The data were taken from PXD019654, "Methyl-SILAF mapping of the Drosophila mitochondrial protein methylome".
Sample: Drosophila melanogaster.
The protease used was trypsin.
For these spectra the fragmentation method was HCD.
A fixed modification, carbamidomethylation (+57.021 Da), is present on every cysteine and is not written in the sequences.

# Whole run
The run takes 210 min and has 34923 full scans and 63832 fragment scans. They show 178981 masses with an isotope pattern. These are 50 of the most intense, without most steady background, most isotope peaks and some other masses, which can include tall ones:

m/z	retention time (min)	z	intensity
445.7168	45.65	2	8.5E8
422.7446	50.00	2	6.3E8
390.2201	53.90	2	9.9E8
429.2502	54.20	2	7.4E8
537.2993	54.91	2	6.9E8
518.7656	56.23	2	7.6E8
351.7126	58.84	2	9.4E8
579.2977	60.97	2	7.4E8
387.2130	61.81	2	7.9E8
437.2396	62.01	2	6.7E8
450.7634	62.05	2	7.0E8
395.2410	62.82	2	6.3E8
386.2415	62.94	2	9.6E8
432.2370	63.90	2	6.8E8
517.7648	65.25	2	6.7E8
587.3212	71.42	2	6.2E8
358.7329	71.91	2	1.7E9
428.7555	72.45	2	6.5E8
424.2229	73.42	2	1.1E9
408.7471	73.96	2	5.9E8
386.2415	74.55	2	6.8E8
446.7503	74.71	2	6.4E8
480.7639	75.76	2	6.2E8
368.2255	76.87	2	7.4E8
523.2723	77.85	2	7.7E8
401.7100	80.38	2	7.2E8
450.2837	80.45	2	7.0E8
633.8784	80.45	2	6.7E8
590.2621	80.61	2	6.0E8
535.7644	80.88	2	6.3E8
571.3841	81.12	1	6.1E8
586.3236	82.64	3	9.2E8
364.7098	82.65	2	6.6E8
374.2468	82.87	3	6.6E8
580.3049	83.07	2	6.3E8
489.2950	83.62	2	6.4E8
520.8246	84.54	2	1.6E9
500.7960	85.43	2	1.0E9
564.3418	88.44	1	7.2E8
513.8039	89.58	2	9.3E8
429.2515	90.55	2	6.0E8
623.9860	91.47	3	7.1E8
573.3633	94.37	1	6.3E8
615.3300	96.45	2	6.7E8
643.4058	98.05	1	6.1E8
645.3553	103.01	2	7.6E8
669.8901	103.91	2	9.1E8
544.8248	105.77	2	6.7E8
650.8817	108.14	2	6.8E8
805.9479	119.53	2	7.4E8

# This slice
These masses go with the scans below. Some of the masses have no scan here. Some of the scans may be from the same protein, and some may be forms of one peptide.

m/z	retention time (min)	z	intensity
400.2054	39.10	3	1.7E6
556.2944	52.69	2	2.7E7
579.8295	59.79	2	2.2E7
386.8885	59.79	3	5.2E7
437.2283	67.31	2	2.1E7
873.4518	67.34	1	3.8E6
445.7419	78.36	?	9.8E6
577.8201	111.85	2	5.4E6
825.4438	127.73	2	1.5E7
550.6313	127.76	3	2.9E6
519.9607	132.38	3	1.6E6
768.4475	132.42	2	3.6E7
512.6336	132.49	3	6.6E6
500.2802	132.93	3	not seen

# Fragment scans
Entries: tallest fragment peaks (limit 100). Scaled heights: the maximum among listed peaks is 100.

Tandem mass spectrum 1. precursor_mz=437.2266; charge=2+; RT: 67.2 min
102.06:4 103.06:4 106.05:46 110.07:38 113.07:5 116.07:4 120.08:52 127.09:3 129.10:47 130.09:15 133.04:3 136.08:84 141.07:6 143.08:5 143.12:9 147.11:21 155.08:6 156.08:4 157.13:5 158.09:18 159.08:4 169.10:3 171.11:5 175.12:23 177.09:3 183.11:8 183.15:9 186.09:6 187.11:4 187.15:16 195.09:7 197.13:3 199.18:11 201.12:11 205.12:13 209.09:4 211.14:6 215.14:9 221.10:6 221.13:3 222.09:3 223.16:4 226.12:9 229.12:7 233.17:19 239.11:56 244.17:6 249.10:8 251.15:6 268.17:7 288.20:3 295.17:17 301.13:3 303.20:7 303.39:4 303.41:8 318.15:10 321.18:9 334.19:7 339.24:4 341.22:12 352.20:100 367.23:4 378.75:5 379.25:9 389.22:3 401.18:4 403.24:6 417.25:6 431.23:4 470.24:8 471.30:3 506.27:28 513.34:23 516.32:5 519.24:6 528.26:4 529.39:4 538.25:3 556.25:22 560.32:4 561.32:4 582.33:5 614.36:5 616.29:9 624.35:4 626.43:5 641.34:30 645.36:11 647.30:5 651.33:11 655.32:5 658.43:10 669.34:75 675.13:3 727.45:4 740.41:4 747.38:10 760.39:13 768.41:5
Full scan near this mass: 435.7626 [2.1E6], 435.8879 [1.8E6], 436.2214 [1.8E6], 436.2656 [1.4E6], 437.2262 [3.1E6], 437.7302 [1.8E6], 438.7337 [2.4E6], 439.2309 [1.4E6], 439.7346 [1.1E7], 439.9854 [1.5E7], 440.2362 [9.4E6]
Plausible peptides:
- THLPGYVS (prob. 95%)
Protein: Peroxiredoxin-5 (Prx5, Q960M4)
Interpreted peaks: 106.05 = y1, 110.07 = imm(H), 136.08 = imm(Y), 187.11 = y2-18, 205.12 = y2, 221.10 = b2-18, 239.11 = b2, 268.17 = LPG internal, 318.15 = PGY internal, 334.19 = b3-18, 352.20 = b3, 431.23 = LPGY internal, 506.27 = b5, 641.34 = a6, 651.33 = b6-18, 669.34 = b6, 740.41 = a7, 768.41 = b7

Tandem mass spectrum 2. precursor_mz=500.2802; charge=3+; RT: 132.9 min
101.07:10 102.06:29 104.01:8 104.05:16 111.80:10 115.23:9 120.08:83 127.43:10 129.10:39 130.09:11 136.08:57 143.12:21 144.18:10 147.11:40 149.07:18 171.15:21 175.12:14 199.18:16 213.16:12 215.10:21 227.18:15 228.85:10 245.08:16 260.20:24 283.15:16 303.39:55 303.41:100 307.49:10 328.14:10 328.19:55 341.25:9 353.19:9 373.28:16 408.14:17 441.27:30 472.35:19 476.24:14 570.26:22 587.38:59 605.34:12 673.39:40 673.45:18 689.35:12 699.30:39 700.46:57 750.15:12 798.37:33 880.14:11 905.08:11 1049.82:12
Plausible peptides:
- KYYDEVLDVLLK as its M+1 isotope (prob. 99%)
Protein: LD40450p (Dmel\CG11309, Q9VP51)
Interpreted peaks: 102.06 = imm(E), 129.10 = y1-18, 130.09 = y1-17, 136.08 = imm(Y), 147.11 = y1, 260.20 = y2, 328.19 = VLD internal, 373.28 = y3, 408.14 = YDE internal, 441.27 = LDVL internal, 472.35 = y4, 570.26 = b4, 587.38 = y5, 699.30 = b5, 700.46 = y6, 798.37 = b6

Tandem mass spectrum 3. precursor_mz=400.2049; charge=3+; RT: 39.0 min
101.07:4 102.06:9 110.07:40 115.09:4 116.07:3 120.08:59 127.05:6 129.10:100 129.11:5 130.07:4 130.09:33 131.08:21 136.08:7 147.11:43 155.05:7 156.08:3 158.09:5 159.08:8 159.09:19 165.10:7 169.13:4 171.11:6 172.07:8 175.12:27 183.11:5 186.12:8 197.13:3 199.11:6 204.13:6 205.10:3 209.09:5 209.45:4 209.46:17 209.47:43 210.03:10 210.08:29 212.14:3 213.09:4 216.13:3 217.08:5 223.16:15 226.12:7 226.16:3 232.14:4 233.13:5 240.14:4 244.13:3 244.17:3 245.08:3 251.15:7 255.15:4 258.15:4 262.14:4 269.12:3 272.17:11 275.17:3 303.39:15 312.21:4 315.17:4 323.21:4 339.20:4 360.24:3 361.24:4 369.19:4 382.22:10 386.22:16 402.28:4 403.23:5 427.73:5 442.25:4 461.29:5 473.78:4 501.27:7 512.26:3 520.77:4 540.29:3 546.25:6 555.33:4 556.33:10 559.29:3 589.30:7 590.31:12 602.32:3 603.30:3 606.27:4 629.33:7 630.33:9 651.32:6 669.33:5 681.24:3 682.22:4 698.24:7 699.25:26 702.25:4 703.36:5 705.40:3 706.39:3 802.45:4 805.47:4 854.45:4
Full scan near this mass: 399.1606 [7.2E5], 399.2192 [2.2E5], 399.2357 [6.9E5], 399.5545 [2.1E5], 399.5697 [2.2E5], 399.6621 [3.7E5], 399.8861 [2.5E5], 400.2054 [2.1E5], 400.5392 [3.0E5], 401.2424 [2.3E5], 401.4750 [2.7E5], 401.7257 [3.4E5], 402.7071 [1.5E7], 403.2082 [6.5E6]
Plausible peptides:
- SAWGKEHGAAGK (prob. 99%)
Protein: Peroxiredoxin-5 (Prx5, Q960M4)
Interpreted peaks: 102.06 = imm(E), 110.07 = imm(H), 129.10 = y1-18, 130.09 = y1-17, 131.08 = a2, 147.11 = y1, 159.08 = b2, 159.09 = imm(W), 186.12 = y2-18, 204.13 = y2, 258.15 = y3-17, 275.17 = y3, 315.17 = GKE internal, 403.23 = y5, 427.73 = y9(2+), 520.77 = y10(2+), 540.29 = y6, 651.32 = y7-18, 669.33 = y7, 854.45 = y9

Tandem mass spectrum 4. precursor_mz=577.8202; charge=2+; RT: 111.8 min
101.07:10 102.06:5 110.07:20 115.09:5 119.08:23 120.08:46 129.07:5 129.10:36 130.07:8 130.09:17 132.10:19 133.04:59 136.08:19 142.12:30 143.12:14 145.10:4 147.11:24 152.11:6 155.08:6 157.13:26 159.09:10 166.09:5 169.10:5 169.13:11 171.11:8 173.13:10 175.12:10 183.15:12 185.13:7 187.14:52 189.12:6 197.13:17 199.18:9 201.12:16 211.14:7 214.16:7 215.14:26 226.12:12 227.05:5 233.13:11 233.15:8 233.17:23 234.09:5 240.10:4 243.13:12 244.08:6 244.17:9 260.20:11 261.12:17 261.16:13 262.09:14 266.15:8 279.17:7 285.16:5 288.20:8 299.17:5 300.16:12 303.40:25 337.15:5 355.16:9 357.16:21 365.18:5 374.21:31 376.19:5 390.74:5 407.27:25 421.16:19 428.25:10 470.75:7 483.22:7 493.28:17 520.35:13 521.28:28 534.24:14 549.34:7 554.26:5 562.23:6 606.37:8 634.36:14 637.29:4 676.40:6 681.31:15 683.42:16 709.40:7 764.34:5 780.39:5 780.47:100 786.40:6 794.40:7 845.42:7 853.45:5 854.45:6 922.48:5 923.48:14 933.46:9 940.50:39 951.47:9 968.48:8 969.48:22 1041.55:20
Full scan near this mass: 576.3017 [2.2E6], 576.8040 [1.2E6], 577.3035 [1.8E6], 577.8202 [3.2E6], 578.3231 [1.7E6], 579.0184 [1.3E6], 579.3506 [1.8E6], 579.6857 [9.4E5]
Plausible peptides:
- ITCPYLFIK (prob. 99%)
Protein: LD40450p (Dmel\CG11309, Q9VP51)
Interpreted peaks: 120.08 = imm(F), 129.10 = y1-18, 130.09 = y1-17, 133.04 = imm(C(cam)), 136.08 = imm(Y), 147.11 = y1, 187.14 = a2, 197.13 = b2-18, 215.14 = b2, 260.20 = y2, 357.16 = b3-18, 374.21 = PYL internal, 390.74 = y6(2+), 407.27 = y3, 421.16 = CPY internal, 470.75 = y7(2+), 520.35 = y4, 521.28 = y8(2+), 534.24 = CPYL internal, 634.36 = PYLFI internal, 683.42 = y5, 780.47 = y6, 923.48 = y7-17, 940.50 = y7, 1041.55 = y8

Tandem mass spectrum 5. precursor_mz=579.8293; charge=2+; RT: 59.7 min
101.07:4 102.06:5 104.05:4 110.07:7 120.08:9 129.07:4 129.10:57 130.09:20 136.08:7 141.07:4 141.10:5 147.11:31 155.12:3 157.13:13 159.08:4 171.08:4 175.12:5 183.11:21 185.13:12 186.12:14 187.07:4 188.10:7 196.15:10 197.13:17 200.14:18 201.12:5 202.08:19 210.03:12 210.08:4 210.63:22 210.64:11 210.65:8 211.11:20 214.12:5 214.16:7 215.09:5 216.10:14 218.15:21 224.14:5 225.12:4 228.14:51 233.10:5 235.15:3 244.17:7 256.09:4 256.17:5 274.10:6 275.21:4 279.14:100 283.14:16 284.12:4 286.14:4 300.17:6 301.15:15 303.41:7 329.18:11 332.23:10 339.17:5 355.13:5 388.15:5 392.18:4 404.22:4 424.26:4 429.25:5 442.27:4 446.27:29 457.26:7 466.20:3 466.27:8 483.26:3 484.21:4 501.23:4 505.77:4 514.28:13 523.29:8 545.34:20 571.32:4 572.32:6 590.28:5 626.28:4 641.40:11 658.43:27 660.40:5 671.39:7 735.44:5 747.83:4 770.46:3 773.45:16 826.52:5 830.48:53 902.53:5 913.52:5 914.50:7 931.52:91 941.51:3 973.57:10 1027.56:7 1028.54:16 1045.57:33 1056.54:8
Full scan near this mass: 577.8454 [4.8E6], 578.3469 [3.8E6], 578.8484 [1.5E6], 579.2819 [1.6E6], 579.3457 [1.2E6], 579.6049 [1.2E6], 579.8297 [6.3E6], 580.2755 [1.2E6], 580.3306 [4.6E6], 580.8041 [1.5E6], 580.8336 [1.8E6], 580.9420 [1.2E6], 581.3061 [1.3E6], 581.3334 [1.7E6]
Plausible peptides:
- INTGDLVNGKK (prob. 99%)
Protein: Peroxiredoxin-5 (Prx5, Q960M4)
Interpreted peaks: 129.10 = y1-18, 130.09 = y1-17, 141.07 = TG-18 internal, 147.11 = y1, 159.08 = TG internal, 186.12 = GK internal, 188.10 = NT-28 internal, 200.14 = a2, 211.11 = b2-17, 214.12 = VN internal, 216.10 = NT internal, 228.14 = b2, 256.09 = TGD-18 internal, 274.10 = TGD internal, 275.21 = y2, 286.14 = GDL internal, 300.17 = NGK internal, 329.18 = b3, 332.23 = y3, 388.15 = NTGD internal, 429.25 = y4-17, 446.27 = y4, 457.26 = y9-18(2+), 466.27 = y9(2+), 484.21 = b5-17, 501.23 = b5, 514.28 = y10-18(2+), 523.29 = y10(2+), 545.34 = y5, 571.32 = parent-17(2+), 641.40 = y6-17, 658.43 = y6, 773.45 = y7, 830.48 = y8, 913.52 = y9-18, 914.50 = y9-17, 931.52 = y9, 1027.56 = y10-18, 1028.54 = y10-17, 1045.57 = y10

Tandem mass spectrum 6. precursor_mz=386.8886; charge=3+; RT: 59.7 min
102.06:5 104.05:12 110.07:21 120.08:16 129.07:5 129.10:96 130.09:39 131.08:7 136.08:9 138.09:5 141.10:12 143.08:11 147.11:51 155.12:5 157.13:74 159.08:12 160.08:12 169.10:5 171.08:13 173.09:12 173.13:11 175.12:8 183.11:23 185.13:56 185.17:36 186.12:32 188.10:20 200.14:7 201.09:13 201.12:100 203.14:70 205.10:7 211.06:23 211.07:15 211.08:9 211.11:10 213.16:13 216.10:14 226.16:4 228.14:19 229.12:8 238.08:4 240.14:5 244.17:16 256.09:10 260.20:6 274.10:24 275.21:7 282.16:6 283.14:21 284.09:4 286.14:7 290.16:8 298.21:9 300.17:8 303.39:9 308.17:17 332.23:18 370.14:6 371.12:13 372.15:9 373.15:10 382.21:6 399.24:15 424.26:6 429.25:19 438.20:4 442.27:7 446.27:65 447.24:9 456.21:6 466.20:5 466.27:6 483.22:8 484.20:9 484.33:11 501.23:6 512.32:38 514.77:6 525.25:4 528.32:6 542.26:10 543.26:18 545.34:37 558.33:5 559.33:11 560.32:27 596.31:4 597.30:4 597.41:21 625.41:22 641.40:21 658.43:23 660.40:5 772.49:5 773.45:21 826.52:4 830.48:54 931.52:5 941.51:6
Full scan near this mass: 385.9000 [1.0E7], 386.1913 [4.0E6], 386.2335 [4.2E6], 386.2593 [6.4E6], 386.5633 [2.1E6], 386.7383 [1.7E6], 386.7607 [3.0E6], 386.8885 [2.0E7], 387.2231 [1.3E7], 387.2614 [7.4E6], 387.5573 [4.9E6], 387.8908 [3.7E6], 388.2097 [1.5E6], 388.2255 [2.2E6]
The same neutral mass as scan 5, in a different charge state and at about the same time. The peaks in common include that scan's y3, y4, y5, y6, y7, y8, y9 and y9(2+).
Plausible peptides:
- INTGDLVNGKK (prob. 99%)
Protein: Peroxiredoxin-5 (Prx5, Q960M4)
Interpreted peaks: 129.10 = y1-18, 130.09 = y1-17, 147.11 = y1, 200.14 = a2, 211.11 = b2-17, 228.14 = b2, 256.09 = TGD-18 internal, 274.10 = TGD internal, 275.21 = y2, 286.14 = GDL internal, 300.17 = NGK internal, 332.23 = y3, 399.24 = VNGK internal, 429.25 = y4-17, 446.27 = y4, 466.27 = y9(2+), 483.22 = b5-18, 484.20 = b5-17, 501.23 = b5, 514.77 = y10-17(2+), 528.32 = y5-17, 545.34 = y5, 596.31 = b6-18, 597.30 = b6-17, 641.40 = y6-17, 658.43 = y6, 773.45 = y7, 830.48 = y8, 931.52 = y9

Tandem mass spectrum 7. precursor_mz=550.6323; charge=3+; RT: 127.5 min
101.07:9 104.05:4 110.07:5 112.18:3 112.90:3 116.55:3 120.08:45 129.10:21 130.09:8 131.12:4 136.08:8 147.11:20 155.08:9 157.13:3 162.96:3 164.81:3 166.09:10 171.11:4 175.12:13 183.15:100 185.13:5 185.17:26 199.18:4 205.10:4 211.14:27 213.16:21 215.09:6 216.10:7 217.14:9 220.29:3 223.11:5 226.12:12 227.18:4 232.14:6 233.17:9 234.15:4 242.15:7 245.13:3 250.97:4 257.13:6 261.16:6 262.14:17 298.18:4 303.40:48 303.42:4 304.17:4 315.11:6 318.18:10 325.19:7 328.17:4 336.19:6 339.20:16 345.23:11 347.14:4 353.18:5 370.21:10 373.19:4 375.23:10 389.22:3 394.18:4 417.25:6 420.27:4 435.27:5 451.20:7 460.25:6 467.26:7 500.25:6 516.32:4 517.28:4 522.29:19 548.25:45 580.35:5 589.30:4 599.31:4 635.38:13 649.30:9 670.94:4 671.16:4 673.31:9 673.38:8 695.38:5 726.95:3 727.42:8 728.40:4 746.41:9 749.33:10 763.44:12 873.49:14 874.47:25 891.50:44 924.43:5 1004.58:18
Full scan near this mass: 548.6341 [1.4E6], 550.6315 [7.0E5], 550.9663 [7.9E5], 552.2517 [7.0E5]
Plausible peptides:
- VIIFGVPGAFTPGCSK (prob. 99%)
Protein: Peroxiredoxin-5 (Prx5, Q960M4)
Interpreted peaks: 120.08 = imm(F), 129.10 = y1-18, 130.09 = y1-17, 147.11 = y1, 185.17 = a2, 213.16 = b2, 226.12 = PGA internal, 234.15 = y2, 304.17 = FGV internal, 315.11 = PGC internal, 318.18 = IFG internal, 325.19 = VPGA internal, 373.19 = PGAF internal, 394.18 = y3, 417.25 = IFGV internal, 451.20 = y4, 548.25 = y5, 649.30 = y6, 924.43 = y9

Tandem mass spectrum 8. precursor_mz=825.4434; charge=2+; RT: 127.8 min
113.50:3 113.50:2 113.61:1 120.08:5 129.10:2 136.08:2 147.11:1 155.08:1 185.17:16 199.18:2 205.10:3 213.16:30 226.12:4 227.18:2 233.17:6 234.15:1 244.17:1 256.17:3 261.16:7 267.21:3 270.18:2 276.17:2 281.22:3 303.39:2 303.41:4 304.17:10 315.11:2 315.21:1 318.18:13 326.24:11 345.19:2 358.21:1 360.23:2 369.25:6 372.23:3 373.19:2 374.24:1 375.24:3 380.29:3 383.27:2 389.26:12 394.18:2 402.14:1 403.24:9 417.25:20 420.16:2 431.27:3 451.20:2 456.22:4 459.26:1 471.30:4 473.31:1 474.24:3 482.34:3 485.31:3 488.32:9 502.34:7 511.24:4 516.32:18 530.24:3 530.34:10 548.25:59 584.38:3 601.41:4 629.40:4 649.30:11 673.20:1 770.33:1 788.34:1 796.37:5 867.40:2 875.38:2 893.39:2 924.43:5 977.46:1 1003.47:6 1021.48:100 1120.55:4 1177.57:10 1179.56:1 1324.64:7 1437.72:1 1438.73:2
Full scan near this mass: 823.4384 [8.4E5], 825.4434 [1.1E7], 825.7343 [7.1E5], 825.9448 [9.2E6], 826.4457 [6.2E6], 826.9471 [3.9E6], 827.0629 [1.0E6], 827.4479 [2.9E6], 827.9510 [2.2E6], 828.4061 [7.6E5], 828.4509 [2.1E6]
Same neutral mass as scan 7, in a different charge state and at about the same time. Shared peaks include that scan's b2, y1, y2, y3, y4, y5, y6 and y9.
Plausible peptides:
- VIIFGVPGAFTPGCSK (prob. 99%)
Protein: Peroxiredoxin-5 (Prx5, Q960M4)
Interpreted peaks: 120.08 = imm(F), 129.10 = y1-18, 147.11 = y1, 155.08 = PG internal, 185.17 = a2, 199.18 = II-28 internal, 205.10 = FG internal, 213.16 = b2, 226.12 = PGA internal, 227.18 = II internal, 233.17 = IF-28 internal, 234.15 = y2, 261.16 = IF internal, 304.17 = FGV internal, 315.11 = PGC internal, 318.18 = IFG internal, 326.24 = b3, 373.19 = PGAF internal, 374.24 = IIF internal, 394.18 = y3, 402.14 = PGCS internal, 417.25 = IFGV internal, 431.27 = IIFG internal, 451.20 = y4, 473.31 = b4, 474.24 = PGAFT internal, 502.34 = a5, 511.24 = y10(2+), 530.24 = y5-18, 530.34 = b5, 548.25 = y5, 601.41 = a6, 629.40 = b6, 649.30 = y6, 796.37 = y7, 867.40 = y8, 924.43 = y9, 1003.47 = y10-18, 1021.48 = y10, 1120.55 = y11, 1177.57 = y12, 1324.64 = y13, 1437.72 = y14, 1438.73 = y14 M+1

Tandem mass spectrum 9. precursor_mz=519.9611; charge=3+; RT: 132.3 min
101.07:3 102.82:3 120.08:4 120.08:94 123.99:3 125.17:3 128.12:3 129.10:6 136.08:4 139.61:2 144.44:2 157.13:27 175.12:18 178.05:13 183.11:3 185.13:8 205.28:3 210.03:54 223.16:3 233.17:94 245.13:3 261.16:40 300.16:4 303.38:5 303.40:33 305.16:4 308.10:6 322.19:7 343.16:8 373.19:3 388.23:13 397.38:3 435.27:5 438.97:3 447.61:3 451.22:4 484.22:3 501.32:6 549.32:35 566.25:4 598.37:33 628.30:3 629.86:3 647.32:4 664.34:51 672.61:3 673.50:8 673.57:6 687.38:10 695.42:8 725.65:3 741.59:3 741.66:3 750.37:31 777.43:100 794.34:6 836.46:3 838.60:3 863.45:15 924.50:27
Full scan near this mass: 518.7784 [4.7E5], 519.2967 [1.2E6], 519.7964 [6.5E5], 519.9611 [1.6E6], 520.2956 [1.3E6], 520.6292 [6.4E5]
Plausible peptides:
- ALDVTIDLPPLGGVR + a sodium ion in place of a proton (+21.982 Da) (site open) (prob. 90%)
Protein: Peroxiredoxin-5 (Prx5, Q960M4)
Interpreted peaks: 157.13 = a2, 175.12 = y1, 185.13 = b2, 300.16 = b3, 388.23 = y4, 451.22 = VTID[Cation:Na] internal, 501.32 = y5, 598.37 = y6, 629.86 = y12(2+), 687.38 = y13(2+), 695.42 = y7, 750.37 = b7, 863.45 = b8

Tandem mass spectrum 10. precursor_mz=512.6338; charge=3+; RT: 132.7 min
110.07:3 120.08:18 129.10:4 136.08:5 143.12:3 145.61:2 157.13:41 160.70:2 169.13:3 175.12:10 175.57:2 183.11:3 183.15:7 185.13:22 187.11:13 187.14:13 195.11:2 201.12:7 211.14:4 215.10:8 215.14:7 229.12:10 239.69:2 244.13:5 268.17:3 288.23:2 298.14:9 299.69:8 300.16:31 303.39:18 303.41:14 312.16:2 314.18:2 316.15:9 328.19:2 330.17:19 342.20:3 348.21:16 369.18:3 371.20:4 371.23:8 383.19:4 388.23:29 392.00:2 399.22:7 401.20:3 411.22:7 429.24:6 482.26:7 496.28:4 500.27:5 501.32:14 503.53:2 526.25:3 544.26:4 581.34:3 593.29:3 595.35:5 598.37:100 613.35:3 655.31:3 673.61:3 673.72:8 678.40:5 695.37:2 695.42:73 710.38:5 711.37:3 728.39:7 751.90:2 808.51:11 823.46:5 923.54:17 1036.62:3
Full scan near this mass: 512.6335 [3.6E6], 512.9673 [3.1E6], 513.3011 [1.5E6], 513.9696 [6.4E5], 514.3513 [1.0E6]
Relative to scan 9, this peptide measures about 21.98 Da lighter. The peaks in common include scan 9's b2, b3, y1, y4, y5, y6 and y7. Shifted by that mass: that scan's b7 to 728.39.
Plausible peptides:
- ALDVTIDLPPLGGVR (prob. 99%)
Protein: Peroxiredoxin-5 (Prx5, Q960M4)
Interpreted peaks: 157.13 = a2, 175.12 = y1, 183.11 = VT-18 internal, 183.15 = LP-28 internal, 185.13 = b2, 187.11 = DV-28 internal, 187.14 = TI-28 internal, 195.11 = PP internal, 201.12 = VT internal, 211.14 = LP internal, 215.10 = DV internal, 215.14 = TI internal, 229.12 = LD internal, 268.17 = PLG internal, 298.14 = DVT-18 internal, 299.69 = y6(2+), 300.16 = b3, 312.16 = TID-18 internal, 314.18 = y3-17, 316.15 = DVT internal, 328.19 = LDV internal, 330.17 = TID internal, 342.20 = IDL internal, 348.21 = y7(2+), 371.20 = y4-17, 371.23 = a4, 388.23 = y4, 399.22 = b4, 429.24 = LDVT internal, 482.26 = b5-18, 500.27 = b5, 501.32 = y5, 581.34 = y6-17, 595.35 = b6-18, 598.37 = y6, 613.35 = b6, 678.40 = y7-17, 695.42 = y7, 710.38 = b7-18, 728.39 = b7, 808.51 = y8, 823.46 = b8-18, 923.54 = y9, 1036.62 = y10

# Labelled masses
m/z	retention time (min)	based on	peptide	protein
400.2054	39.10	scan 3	SAWGKEHGAAGK	Prx5
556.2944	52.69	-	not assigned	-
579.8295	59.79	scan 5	INTGDLVNGKK	Prx5
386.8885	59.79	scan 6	INTGDLVNGKK	Prx5
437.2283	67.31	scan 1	THLPGYVS	Prx5
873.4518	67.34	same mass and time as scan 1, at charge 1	THLPGYVS	Prx5
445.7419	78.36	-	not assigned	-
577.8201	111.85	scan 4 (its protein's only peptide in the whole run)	ITCPYLFIK	LD40450p (Q9VP51) (rests on one peptide)
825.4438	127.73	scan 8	VIIFGVPGAFTPGCSK	Prx5
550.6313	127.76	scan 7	VIIFGVPGAFTPGCSK	Prx5
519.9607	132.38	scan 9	ALDVTIDLPPLGGVR + a sodium ion in place of a proton (+21.982 Da) (site open)	Prx5
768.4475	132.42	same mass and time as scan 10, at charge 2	ALDVTIDLPPLGGVR	Prx5
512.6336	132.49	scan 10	ALDVTIDLPPLGGVR	Prx5
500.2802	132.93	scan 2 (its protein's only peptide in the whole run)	KYYDEVLDVLLK as its M+1 isotope	LD40450p (Q9VP51) (rests on one peptide)

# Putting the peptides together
- Scans 1, 3, 5, 6, 7, 8, 9 and 10: 5 peptides of Peroxiredoxin-5 (Prx5, Q960M4). These scans cover residues 55-89, 115-126 and 140-154 of its 190 residues.
- Scans 2 and 4: 2 peptides of LD40450p (Dmel\CG11309, Q9VP51). These scans cover residues 274-282 and 293-304 of its 358 residues.